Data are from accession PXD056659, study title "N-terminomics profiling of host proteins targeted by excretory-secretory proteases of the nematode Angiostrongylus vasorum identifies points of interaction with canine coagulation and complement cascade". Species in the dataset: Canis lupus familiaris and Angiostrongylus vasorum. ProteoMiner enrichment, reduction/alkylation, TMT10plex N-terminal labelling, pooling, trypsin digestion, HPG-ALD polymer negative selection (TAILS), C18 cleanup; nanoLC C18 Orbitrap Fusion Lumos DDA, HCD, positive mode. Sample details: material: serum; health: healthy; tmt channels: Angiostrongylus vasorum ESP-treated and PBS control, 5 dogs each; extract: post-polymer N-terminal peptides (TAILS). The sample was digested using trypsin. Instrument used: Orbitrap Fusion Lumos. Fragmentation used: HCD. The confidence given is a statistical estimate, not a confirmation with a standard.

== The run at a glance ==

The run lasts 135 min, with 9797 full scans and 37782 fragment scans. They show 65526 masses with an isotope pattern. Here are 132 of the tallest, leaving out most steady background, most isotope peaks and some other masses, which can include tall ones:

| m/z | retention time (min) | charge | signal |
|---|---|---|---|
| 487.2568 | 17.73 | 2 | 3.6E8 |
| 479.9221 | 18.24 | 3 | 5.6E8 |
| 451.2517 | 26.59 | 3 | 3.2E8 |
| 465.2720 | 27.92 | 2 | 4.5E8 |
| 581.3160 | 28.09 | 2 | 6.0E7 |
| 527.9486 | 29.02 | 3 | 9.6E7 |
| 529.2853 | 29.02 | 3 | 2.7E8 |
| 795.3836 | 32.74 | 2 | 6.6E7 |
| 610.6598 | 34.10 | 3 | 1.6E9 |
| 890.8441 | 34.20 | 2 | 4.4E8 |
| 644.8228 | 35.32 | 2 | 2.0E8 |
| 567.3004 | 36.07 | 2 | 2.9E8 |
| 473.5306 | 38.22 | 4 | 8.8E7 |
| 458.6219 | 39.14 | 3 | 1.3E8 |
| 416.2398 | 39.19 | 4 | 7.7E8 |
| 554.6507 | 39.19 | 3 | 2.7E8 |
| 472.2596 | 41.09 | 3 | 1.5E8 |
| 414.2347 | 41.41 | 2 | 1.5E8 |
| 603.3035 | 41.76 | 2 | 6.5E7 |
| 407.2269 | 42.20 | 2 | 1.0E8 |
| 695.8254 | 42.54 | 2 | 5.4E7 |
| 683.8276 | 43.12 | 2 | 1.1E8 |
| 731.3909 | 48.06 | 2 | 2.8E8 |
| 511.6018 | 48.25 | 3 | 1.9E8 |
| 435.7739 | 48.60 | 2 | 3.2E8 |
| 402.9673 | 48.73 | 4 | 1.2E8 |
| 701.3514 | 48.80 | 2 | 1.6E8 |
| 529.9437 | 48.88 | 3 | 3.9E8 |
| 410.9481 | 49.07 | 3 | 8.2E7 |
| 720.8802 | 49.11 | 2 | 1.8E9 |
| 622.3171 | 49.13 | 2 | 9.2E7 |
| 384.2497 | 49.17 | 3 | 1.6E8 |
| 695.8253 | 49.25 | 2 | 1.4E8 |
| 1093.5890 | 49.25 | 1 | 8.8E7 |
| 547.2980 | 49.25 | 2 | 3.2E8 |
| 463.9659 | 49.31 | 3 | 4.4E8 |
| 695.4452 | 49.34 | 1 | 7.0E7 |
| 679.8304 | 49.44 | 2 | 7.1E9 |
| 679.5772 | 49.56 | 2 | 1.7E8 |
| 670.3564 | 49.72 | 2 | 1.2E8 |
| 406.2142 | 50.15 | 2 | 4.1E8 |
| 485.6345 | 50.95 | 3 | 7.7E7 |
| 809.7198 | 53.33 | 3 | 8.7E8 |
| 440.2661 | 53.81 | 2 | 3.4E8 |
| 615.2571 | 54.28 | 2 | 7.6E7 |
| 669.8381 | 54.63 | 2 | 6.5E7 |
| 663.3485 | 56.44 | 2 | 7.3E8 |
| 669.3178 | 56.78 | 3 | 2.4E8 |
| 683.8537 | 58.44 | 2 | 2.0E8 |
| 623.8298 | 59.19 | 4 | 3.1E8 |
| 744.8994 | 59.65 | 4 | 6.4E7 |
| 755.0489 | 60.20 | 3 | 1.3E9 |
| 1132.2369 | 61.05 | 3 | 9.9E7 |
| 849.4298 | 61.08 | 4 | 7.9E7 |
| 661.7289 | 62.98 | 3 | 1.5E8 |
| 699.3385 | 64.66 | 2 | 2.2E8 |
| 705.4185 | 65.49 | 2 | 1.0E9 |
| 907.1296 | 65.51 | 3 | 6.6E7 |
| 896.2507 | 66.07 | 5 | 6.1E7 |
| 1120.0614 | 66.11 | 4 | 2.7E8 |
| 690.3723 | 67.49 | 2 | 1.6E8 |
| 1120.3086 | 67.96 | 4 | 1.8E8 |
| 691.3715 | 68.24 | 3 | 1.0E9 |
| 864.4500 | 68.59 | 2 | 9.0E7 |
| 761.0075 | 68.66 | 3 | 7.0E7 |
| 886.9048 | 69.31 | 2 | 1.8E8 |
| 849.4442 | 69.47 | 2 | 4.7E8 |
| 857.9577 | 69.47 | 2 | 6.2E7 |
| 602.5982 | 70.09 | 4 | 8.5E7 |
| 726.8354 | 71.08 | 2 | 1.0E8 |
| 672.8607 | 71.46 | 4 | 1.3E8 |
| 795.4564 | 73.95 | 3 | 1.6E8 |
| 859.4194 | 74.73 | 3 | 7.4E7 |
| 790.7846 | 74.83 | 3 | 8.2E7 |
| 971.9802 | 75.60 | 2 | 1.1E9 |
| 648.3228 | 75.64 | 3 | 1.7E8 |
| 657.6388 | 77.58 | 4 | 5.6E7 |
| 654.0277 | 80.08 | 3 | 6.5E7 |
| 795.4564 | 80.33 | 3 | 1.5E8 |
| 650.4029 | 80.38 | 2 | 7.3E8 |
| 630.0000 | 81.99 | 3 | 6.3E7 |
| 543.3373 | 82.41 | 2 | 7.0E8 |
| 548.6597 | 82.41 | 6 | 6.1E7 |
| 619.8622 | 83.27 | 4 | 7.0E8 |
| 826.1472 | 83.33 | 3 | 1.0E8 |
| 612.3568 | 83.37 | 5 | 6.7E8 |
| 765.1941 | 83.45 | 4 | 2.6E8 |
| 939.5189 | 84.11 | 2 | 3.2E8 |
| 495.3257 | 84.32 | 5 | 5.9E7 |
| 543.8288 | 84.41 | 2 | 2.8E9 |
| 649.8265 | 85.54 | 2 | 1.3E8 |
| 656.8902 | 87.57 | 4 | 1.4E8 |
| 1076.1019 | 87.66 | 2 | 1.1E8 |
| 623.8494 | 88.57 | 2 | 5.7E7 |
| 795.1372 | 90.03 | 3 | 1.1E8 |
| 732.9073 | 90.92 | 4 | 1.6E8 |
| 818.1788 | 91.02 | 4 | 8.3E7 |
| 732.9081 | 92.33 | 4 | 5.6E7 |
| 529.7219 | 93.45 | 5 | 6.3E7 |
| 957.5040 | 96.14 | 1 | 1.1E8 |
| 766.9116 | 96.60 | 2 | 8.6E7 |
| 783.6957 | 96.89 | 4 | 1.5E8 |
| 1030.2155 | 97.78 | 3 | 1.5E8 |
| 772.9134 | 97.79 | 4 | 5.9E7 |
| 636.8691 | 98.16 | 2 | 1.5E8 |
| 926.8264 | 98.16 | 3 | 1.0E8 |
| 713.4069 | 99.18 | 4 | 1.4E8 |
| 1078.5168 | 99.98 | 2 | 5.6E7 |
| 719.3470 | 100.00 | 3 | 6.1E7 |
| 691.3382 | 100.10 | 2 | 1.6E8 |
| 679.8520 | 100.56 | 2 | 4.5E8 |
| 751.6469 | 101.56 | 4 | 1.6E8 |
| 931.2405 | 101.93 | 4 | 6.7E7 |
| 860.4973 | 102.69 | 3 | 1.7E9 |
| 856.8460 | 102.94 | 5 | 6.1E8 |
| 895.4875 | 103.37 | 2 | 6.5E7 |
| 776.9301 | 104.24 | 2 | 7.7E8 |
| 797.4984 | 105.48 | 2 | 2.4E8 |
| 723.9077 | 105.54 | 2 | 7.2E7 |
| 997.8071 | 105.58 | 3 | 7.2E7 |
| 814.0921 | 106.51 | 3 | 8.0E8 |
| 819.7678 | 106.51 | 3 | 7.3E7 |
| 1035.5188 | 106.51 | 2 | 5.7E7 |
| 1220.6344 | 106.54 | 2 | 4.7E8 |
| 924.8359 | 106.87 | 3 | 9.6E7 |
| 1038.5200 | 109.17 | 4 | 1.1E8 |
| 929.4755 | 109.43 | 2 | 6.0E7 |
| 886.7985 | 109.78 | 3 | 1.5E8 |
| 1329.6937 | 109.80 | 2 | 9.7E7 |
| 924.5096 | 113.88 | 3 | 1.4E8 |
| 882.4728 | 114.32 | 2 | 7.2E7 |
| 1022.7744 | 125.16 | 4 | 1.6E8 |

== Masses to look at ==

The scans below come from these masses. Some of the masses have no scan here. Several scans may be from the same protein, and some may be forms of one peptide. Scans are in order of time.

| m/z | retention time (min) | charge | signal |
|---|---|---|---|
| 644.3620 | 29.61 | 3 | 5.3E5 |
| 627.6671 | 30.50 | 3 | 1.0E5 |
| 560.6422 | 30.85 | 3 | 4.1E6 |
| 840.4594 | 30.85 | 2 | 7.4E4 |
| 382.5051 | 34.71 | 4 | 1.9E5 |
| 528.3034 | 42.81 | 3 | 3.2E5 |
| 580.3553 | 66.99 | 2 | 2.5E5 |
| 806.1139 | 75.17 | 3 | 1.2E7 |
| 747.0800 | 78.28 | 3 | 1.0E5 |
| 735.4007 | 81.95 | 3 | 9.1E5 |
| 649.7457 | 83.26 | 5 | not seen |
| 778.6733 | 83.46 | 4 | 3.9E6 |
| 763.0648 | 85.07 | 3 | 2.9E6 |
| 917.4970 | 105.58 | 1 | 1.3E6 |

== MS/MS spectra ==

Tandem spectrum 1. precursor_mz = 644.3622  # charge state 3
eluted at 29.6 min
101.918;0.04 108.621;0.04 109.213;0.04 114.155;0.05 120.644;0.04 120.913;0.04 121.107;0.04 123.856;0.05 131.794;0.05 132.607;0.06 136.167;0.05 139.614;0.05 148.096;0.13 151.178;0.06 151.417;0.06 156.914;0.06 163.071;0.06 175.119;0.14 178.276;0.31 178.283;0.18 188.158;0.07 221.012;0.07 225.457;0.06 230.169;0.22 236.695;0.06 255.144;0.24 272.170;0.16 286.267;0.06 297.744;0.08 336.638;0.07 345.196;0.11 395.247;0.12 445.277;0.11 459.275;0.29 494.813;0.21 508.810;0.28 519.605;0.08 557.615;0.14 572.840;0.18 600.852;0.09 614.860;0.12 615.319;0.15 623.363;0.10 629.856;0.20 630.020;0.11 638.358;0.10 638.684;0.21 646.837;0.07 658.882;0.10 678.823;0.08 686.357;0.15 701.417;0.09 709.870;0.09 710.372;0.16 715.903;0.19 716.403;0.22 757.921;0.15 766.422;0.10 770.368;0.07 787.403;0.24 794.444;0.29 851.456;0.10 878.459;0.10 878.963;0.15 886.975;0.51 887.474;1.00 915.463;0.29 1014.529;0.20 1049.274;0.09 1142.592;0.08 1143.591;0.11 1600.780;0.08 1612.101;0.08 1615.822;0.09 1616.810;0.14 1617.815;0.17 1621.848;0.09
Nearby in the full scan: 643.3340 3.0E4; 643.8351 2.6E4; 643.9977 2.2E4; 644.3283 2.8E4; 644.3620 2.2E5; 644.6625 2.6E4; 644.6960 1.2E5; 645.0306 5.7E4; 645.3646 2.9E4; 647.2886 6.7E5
First choice: [TMT6plex]-DSK[TMT6plex]QVQTANTQPR, 0.99
Protein: a variant or close relative of Ig-like domain-containing protein (A0A8C0Q6U1, Canis lupus)
Fragment assignments: 175.12: y(1), 272.17: y(2), 615.32: y(5), 686.36: y(6), 787.40: y(7), 915.46: y(8), 1014.53: y(9), 1142.59: y(10), 345.20: b(1), 395.25: b(3)^2, 459.28: b(4)^2, 508.81: b(5)^2, 572.84: b(6)^2, 623.36: b(7)^2, 658.88: b(8)^2, 715.90: b(9)^2, 766.42: b(10)^2, 255.14: y(2)-NH3, 638.36: precursor-H2O^3, 638.68: precursor-NH3^3, 230.17: whole tag, 716.40: b(9)^2 13C, 1143.59: y(10) 13C

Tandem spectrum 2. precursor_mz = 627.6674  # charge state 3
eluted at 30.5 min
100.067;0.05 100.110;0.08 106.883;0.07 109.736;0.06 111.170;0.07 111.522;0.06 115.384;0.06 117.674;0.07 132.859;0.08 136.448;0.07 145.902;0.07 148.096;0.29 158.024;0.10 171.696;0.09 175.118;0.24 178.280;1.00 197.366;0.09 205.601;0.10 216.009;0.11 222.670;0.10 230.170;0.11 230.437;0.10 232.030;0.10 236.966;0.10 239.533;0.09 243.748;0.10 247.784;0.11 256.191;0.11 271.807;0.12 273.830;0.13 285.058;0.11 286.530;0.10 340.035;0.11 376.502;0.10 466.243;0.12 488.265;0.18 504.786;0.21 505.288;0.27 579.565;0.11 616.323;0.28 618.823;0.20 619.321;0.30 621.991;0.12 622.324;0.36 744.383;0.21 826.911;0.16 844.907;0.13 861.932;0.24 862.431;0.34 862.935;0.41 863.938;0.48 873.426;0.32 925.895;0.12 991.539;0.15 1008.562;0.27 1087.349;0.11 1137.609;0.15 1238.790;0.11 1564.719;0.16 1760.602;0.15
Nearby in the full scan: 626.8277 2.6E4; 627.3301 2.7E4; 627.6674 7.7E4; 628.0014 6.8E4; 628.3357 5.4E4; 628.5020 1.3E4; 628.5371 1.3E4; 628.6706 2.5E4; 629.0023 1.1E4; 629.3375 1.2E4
First choice: [TMT6plex]-SNGQQEPESK[TMT6plex]YR, 0.85
Protein: Ig-like domain-containing protein (A0A8C0Q6U1, Canis lupus)
Fragment assignments: 175.12: y(1), 1008.56: y(6), 504.79: y(6)^2, 1137.61: y(7), 488.27: b(3), 616.32: b(4), 744.38: b(5), 873.43: b(6), 991.54: y(6)-NH3, 621.99: precursor-NH3^3, 230.17: whole tag, 505.29: y(6)^2 13C

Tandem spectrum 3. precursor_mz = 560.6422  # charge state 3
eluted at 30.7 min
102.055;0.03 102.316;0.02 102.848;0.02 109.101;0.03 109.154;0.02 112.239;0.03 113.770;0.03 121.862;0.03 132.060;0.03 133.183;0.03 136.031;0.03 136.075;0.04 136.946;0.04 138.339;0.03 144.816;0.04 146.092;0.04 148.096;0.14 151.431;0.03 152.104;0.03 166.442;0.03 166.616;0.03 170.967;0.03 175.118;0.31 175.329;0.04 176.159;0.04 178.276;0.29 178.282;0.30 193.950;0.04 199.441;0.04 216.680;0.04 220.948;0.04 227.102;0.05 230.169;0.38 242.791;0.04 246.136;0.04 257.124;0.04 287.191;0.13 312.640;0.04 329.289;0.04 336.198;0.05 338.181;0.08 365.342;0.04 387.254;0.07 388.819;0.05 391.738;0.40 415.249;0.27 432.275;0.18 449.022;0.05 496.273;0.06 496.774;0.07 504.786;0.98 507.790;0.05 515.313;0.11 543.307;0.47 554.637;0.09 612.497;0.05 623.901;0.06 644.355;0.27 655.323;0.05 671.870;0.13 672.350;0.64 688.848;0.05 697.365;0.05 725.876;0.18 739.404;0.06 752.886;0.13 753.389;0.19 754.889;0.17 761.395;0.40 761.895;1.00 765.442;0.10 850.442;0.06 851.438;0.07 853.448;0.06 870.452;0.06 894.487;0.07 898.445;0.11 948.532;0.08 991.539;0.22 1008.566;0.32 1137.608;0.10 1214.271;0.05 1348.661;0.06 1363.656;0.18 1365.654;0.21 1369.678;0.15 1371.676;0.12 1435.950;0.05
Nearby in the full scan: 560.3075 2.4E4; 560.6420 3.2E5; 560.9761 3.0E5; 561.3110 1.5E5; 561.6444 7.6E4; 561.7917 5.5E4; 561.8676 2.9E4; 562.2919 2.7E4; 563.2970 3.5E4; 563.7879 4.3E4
Relative to scan 2, the neutral mass is about 201.08 Da lighter. Shared peaks include that scan's y(1), y(6), y(6)^2 and y(7). Moved by the same mass: scan 2's b(3) to 287.19 (b(1) here), b(4) to 415.25 (b(2) here), b(5) to 543.31 (b(3) here), b(6) to 672.35 (b(4) here).
First choice: [TMT6plex]-GQQEPESK[TMT6plex]YR, 0.99
Protein: Ig-like domain-containing protein (A0A8C0Q6U1, Canis lupus)
Fragment assignments: 175.12: y(1), 338.18: y(2), 391.74: y(4)^2, 1008.57: y(6), 504.79: y(6)^2, 1137.61: y(7), 697.37: y(9)^2, 287.19: b(1), 415.25: b(2), 543.31: b(3), 672.35: b(4), 898.45: b(6), 671.87: b(8)^2, 765.44: y(4)-NH3, 894.49: y(5)-NH3, 991.54: y(6)-NH3, 496.27: y(6)-NH3^2, 688.85: y(9)-NH3^2, 655.32: b(4)-NH3, 387.25: a(2), 515.31: a(3), 644.36: a(4), 870.45: a(6), 554.64: precursor-H2O^3, 227.10: int EP, 257.12: int QQ, 102.06: immonium E, 136.08: immonium Y, 230.17: whole tag, 496.77: y(6)-NH3^2 13C

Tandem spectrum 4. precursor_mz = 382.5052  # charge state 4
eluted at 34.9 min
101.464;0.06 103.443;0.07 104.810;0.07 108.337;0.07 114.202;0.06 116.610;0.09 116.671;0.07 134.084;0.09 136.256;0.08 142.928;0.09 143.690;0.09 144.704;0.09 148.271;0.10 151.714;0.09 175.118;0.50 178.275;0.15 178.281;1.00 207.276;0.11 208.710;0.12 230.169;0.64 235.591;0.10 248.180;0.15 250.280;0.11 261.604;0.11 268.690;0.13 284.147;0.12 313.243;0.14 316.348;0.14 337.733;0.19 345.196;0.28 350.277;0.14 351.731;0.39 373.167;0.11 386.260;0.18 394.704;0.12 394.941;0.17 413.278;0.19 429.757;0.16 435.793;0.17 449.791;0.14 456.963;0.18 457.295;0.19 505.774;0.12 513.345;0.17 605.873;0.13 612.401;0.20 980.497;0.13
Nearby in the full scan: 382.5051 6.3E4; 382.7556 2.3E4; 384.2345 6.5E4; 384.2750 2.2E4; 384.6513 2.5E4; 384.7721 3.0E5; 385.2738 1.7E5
First choice: [TMT6plex]-DK[TMT6plex]PVPK[TMT6plex]R, 0.95
Protein: Ig-like domain-containing protein (A0A8C0Q6U1, Canis lupus)
Fragment assignments: 175.12: y(1), 413.28: y(5)^2, 394.94: y(6)^3, 345.20: b(1), 351.73: b(2)^2, 449.79: b(4)^2, 612.40: y(3)-NH3, 230.17: whole tag

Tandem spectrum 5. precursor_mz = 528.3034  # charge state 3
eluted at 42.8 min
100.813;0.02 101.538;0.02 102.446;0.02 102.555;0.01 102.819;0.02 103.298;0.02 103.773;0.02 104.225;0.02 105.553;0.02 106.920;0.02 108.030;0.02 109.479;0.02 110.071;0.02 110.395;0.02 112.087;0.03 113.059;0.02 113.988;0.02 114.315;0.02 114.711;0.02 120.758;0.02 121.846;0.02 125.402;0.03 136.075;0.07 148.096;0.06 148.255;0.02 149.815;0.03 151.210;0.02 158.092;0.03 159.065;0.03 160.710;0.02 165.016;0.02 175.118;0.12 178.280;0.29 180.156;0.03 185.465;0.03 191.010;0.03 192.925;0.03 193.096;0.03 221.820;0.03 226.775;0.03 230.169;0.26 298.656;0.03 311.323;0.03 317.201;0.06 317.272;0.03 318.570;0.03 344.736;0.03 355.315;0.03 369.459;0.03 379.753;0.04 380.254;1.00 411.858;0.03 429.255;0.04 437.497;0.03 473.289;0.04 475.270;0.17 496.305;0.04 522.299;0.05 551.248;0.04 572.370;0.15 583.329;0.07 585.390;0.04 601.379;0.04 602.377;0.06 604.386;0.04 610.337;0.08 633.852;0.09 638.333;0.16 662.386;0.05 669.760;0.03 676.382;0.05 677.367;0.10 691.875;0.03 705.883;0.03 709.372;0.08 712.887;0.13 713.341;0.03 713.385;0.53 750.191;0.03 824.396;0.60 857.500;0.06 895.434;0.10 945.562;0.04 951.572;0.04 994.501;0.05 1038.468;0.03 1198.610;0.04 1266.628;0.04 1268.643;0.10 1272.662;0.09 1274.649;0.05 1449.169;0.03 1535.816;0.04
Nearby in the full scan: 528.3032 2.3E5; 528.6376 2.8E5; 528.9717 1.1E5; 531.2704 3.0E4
First choice: [TMT6plex]-STGYADAVK[TMT6plex]GR, 0.99
Protein: a variant or close relative of Ig-like domain-containing protein (A0A8C0Q6U1, Canis lupus)
Fragment assignments: 175.12: y(1), 344.74: y(4)^2, 380.25: y(5)^2, 945.56: y(7), 473.29: y(7)^2, 583.33: y(9)^2, 633.85: y(10)^2, 317.20: b(1), 475.27: b(3), 638.33: b(4), 709.37: b(5), 824.40: b(6), 895.43: b(7), 994.50: b(8), 676.38: b(9)^2, 158.09: y(1)-NH3, 572.37: y(3)-NH3, 857.50: y(6)-NH3, 429.26: y(6)-NH3^2, 610.34: a(4), 522.30: precursor-H2O^3, 585.39: int AVK[TMT6plex]G, 112.09: immonium R-NH3, 136.08: immonium Y, 230.17: whole tag

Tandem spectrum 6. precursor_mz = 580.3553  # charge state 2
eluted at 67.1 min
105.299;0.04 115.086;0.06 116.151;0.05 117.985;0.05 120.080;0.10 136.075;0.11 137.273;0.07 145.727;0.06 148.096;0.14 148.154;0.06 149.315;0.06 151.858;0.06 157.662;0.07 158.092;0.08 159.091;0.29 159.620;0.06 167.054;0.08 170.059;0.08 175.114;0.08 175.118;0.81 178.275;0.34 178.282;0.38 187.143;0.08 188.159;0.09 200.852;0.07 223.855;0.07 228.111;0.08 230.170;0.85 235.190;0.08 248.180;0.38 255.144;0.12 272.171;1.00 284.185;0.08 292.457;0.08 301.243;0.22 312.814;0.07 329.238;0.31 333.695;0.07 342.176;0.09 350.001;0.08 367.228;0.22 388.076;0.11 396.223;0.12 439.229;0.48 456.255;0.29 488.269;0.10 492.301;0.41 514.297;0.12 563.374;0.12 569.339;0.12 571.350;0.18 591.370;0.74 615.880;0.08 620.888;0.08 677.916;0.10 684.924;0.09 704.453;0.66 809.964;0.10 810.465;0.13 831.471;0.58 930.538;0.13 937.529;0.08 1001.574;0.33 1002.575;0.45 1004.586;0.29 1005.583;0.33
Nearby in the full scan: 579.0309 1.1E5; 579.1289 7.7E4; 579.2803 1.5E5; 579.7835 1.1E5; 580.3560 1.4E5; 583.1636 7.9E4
First choice: [TMT6plex]-VYVLPPSR, 0.95
Protein: Ig-like domain-containing protein (A0A8C0Q6U1, Canis lupus)
Fragment assignments: 175.12: y(1), 456.26: y(4), 569.34: y(5), 831.47: y(7), 329.24: b(1), 492.30: b(2), 591.37: b(3), 704.45: b(4), 158.09: y(1)-NH3, 342.18: y(3)-NH3, 439.23: y(4)-NH3, 301.24: a(1), 563.37: a(3), 571.35: precursor-H2O^2, 136.08: immonium Y, 230.17: whole tag

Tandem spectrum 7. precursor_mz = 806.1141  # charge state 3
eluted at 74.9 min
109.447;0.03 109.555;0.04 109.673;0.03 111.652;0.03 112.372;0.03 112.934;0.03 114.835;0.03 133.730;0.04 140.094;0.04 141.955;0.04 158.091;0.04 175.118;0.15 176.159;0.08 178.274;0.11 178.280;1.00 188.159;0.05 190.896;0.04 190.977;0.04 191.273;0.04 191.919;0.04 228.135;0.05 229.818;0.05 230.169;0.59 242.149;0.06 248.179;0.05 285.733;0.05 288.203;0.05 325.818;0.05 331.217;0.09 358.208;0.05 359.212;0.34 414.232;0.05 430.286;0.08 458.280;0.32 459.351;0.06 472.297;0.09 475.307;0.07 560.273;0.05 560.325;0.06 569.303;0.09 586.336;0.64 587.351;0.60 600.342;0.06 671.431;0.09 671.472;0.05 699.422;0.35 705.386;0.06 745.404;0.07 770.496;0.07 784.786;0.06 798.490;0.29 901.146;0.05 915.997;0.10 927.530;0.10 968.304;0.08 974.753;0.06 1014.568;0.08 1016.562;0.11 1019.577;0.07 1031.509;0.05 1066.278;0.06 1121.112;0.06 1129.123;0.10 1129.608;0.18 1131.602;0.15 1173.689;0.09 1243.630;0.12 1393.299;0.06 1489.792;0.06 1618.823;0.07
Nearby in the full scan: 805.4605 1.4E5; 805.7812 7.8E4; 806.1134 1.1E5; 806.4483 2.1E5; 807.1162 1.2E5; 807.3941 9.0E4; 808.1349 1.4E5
First choice: [TMT6plex]-EVQMVESGGDLVK[TMT6plex]PGGSLR, 0.85
Protein: a variant or close relative of Ig-like domain-containing protein (A0A8C0Q6U1, Canis lupus)
Fragment assignments: 175.12: y(1), 288.20: y(2), 472.30: y(7)^2, 359.21: b(1), 458.28: b(2), 586.34: b(3), 916.00: b(13)^2, 158.09: y(1)-NH3, 358.21: y(3)-NH3, 331.22: a(1), 430.29: a(2), 230.17: whole tag

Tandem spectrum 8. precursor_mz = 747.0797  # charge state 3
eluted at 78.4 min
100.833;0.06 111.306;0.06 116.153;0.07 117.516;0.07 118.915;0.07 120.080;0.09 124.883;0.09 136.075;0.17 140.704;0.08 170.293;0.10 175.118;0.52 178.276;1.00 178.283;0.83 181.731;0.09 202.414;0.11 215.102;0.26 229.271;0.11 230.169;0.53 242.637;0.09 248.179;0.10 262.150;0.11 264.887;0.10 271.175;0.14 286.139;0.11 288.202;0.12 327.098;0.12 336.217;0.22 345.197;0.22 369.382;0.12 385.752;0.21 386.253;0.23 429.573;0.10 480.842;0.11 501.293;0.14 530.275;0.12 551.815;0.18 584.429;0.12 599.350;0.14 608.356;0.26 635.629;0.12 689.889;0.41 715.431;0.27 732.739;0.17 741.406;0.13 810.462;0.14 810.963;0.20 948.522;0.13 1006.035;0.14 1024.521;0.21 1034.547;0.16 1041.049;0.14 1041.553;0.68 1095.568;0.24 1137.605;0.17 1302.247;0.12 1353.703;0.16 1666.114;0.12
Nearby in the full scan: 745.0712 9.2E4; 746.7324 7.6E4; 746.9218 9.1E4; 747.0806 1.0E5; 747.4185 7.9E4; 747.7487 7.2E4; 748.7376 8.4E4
First choice: [TMT6plex]-DNAK[TMT6plex]NTLYLQMNSLR, 0.99
Protein: a variant or close relative of Ig-like domain-containing protein (A0A8C0Q6U1, Canis lupus)
Fragment assignments: 175.12: y(1), 288.20: y(2), 1024.52: y(8), 1137.61: y(9), 345.20: b(1), 530.28: b(3), 501.29: b(5)^2, 551.82: b(6)^2, 608.36: b(7)^2, 689.89: b(8)^2, 810.46: b(10)^2, 271.18: y(2)-NH3, 599.35: b(7)-H2O^2, 741.41: precursor-NH3^3, 136.08: immonium Y, 230.17: whole tag, 810.96: b(10)^2 13C

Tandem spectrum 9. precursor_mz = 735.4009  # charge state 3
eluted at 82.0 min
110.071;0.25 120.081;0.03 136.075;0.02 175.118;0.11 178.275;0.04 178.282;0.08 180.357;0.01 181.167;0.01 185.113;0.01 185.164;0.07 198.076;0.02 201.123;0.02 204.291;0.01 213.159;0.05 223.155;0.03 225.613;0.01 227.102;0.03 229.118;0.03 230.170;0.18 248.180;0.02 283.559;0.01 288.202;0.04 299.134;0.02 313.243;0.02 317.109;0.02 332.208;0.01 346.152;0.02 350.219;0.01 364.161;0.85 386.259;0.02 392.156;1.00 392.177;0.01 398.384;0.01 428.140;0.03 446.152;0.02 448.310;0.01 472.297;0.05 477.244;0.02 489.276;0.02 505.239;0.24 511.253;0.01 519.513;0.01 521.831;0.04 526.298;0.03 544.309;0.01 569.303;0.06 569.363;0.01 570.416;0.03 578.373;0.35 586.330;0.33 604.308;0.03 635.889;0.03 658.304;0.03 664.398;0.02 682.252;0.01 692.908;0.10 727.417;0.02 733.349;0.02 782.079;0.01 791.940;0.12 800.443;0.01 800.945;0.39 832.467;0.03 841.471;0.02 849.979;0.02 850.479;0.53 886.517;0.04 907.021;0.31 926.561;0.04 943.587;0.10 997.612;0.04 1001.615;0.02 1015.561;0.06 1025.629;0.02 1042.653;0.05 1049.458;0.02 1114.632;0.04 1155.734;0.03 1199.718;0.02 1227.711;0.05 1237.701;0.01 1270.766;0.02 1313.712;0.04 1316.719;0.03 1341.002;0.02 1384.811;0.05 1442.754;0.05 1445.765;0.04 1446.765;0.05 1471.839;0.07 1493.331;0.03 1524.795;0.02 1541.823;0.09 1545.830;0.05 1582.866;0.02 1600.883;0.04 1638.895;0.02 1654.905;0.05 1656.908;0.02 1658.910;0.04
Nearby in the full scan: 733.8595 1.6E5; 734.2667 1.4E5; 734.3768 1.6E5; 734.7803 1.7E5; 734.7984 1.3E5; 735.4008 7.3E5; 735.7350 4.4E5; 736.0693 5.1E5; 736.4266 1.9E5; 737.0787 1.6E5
Compared with scan 7, this peptide measures about 212.14 Da lighter. Recurring here: scan 7's y(1), y(2) and y(7)^2.
First choice: [TMT6plex]-QM[Oxidation]VESGGDLVK[TMT6plex]PGGSLR, 0.90
Protein: a variant or close relative of Ig-like domain-containing protein (A0A8C0Q6U1, Canis lupus)
Fragment assignments: 175.12: y(1), 288.20: y(2), 489.28: y(5), 586.33: y(6), 943.59: y(7), 472.30: y(7)^2, 1042.65: y(8), 521.83: y(8)^2, 1155.73: y(9), 578.37: y(9)^2, 1270.77: y(10), 635.89: y(10)^2, 664.40: y(11)^2, 1384.81: y(12), 692.91: y(12)^2, 1471.84: y(13), 1600.88: y(14), 800.95: y(14)^2, 850.48: y(15)^2, 1015.56: b(16)^2, 569.30: y(6)-NH3, 926.56: y(7)-NH3, 1025.63: y(8)-NH3, 569.36: y(9)-H2O^2, 727.42: y(13)-H2O^2, 1582.87: y(14)-H2O, 791.94: y(14)-H2O^2, 841.47: y(15)-H2O^2, 299.13: int PGGS, 317.11: int SGGD, 570.42: int LVK[TMT6plex], 230.17: whole tag

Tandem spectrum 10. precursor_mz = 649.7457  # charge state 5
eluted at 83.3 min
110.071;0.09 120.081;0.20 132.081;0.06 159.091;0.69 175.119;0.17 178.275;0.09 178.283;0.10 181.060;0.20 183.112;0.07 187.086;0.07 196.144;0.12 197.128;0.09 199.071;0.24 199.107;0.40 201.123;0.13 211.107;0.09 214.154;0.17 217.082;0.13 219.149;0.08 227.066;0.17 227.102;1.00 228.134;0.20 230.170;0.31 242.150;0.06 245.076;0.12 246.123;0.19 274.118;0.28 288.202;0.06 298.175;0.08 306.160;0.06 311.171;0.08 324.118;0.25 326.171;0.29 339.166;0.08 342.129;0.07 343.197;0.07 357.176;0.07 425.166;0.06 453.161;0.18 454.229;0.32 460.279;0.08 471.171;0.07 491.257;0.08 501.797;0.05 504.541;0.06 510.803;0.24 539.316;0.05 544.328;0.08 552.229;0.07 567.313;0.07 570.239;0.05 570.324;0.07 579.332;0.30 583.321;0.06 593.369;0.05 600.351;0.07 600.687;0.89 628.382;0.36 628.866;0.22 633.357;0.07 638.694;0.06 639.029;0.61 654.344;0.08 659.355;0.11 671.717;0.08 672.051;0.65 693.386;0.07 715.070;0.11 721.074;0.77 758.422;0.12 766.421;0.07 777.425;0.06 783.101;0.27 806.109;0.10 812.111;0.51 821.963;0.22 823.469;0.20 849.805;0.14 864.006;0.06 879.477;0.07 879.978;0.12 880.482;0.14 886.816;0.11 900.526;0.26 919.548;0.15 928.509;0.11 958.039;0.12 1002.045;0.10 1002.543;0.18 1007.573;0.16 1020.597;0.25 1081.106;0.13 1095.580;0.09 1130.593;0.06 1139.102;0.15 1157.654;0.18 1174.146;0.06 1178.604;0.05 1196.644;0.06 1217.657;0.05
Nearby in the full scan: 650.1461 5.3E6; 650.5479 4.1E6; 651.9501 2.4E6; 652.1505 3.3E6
First choice: EDPEVQISWFVDGK[TMT6plex]EVHTAK[TMT6plex]TQSR, 0.99
Protein: a variant or close relative of Ig-like domain-containing protein (A0A8C0Q6U1, Canis lupus)
Fragment assignments: 175.12: y(1), 491.26: y(4), 919.55: y(6), 460.28: y(6)^2, 1020.60: y(7), 510.80: y(7)^2, 1157.65: y(8), 579.33: y(8)^2, 628.87: y(9)^2, 693.39: y(10)^2, 900.53: y(12)^2, 600.69: y(12)^3, 958.04: y(13)^2, 639.03: y(13)^3, 1007.57: y(14)^2, 672.05: y(14)^3, 1081.11: y(15)^2, 721.07: y(15)^3, 1174.15: y(16)^2, 783.10: y(16)^3, 1217.66: y(17)^2, 812.11: y(17)^3, 849.81: y(18)^3, 245.08: b(2), 342.13: b(3), 471.17: b(4), 570.24: b(5), 501.80: y(7)-H2O^2, 570.32: y(8)-H2O^2, 227.07: b(2)-H2O, 324.12: b(3)-H2O, 453.16: b(4)-H2O, 552.23: b(5)-H2O, 217.08: a(2), 183.11: int IS-H2O, 199.11: int PE-CO, 201.12: int IS, 214.15: int QI-CO, 227.10: int PE, 228.13: int VQ, 242.15: int QI, 246.12: int SW-CO, 274.12: int SW, 326.17: int PEV, 339.17: int EVQ-H2O, 357.18: int EVQ, 454.23: int PEVQ, 544.33: int GK[TMT6plex]E, 567.31: int PEVQI, 654.34: int PEVQIS, 659.36: int DGK[TMT6plex]E, 110.07: immonium H, 120.08: immonium F, 159.09: immonium W, 230.17: whole tag

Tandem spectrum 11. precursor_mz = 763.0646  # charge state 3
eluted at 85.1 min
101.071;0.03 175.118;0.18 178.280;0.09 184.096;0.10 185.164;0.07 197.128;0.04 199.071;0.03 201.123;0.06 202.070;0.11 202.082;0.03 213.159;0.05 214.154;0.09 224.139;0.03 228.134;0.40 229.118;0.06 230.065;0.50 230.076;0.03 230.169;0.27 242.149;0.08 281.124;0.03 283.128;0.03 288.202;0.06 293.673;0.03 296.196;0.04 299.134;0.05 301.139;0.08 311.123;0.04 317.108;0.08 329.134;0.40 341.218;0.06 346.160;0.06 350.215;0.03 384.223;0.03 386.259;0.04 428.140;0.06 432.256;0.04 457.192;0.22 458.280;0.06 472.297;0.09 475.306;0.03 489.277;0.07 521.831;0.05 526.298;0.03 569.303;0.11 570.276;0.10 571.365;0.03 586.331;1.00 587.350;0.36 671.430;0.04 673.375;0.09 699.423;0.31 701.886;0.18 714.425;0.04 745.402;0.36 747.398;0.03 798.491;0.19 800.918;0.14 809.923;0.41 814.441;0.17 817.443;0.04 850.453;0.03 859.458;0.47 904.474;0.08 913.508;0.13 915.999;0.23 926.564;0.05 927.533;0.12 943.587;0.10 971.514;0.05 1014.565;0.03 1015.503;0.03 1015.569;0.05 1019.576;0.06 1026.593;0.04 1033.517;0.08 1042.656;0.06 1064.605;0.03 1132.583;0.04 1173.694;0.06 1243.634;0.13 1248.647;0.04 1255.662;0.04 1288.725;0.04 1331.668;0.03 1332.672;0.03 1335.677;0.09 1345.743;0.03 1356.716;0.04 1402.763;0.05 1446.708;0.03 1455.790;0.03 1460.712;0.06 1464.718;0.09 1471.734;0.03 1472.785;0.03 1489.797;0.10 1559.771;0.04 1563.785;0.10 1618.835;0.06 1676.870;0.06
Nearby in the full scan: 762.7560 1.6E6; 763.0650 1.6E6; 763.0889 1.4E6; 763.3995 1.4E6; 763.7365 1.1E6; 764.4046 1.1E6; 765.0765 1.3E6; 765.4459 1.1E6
Against scan 7, the neutral mass is about 129.15 Da lighter. Recurring here: that scan's b(2), y(1) and y(2).
First choice: [TMT6plex]-EVQMVESGGDLVK[Succinyl]PGGSLR, 0.75
Protein: a variant or close relative of Ig-like domain-containing protein (A0A8C0Q6U1, Canis lupus), if the peptide is right
Fragment assignments: 175.12: y(1), 288.20: y(2), 432.26: y(4), 489.28: y(5), 814.44: y(7), 913.51: y(8), 1026.59: y(9), 1255.66: y(12), 1471.73: y(14), 458.28: b(2), 1015.50: b(7)-NH3, 101.07: immonium Q, 230.17: whole tag

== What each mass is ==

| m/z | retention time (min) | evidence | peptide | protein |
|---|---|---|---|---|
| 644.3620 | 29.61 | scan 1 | [TMT6plex]-DSK[TMT6plex]QVQTANTQPR | a variant or close relative of Ig-like domain-containing protein (A0A8C0Q6U1) |
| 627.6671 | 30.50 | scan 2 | [TMT6plex]-SNGQQEPESK[TMT6plex]YR | Ig-like domain-containing protein (A0A8C0Q6U1) |
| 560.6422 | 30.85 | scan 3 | [TMT6plex]-GQQEPESK[TMT6plex]YR | Ig-like domain-containing protein (A0A8C0Q6U1) |
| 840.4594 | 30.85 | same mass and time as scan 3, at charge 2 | [TMT6plex]-GQQEPESK[TMT6plex]YR | Ig-like domain-containing protein (A0A8C0Q6U1) |
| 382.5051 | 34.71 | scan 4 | [TMT6plex]-DK[TMT6plex]PVPK[TMT6plex]R | Ig-like domain-containing protein (A0A8C0Q6U1) |
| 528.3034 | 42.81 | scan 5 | [TMT6plex]-STGYADAVK[TMT6plex]GR | a variant or close relative of Ig-like domain-containing protein (A0A8C0Q6U1) |
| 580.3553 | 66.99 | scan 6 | [TMT6plex]-VYVLPPSR | Ig-like domain-containing protein (A0A8C0Q6U1) |
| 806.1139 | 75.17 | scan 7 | [TMT6plex]-EVQMVESGGDLVK[TMT6plex]PGGSLR | a variant or close relative of Ig-like domain-containing protein (A0A8C0Q6U1) |
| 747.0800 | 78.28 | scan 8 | [TMT6plex]-DNAK[TMT6plex]NTLYLQMNSLR | a variant or close relative of Ig-like domain-containing protein (A0A8C0Q6U1) |
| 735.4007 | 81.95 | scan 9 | [TMT6plex]-QM[Oxidation]VESGGDLVK[TMT6plex]PGGSLR | a variant or close relative of Ig-like domain-containing protein (A0A8C0Q6U1) |
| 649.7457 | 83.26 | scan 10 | EDPEVQISWFVDGK[TMT6plex]EVHTAK[TMT6plex]TQSR | a variant or close relative of Ig-like domain-containing protein (A0A8C0Q6U1) |
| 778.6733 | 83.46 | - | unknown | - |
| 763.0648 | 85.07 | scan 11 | [TMT6plex]-EVQMVESGGDLVK[Succinyl]PGGSLR (uncertain) | a variant or close relative of Ig-like domain-containing protein (A0A8C0Q6U1), if the peptide is right |
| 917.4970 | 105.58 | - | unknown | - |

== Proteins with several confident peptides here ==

- Scans 1, 2, 3, 4, 5, 6, 7, 8, 9 and 10: 10 peptides of Ig-like domain-containing protein (A0A8C0Q6U1, Canis lupus) or of its close relatives. Scan 11 may belong here too.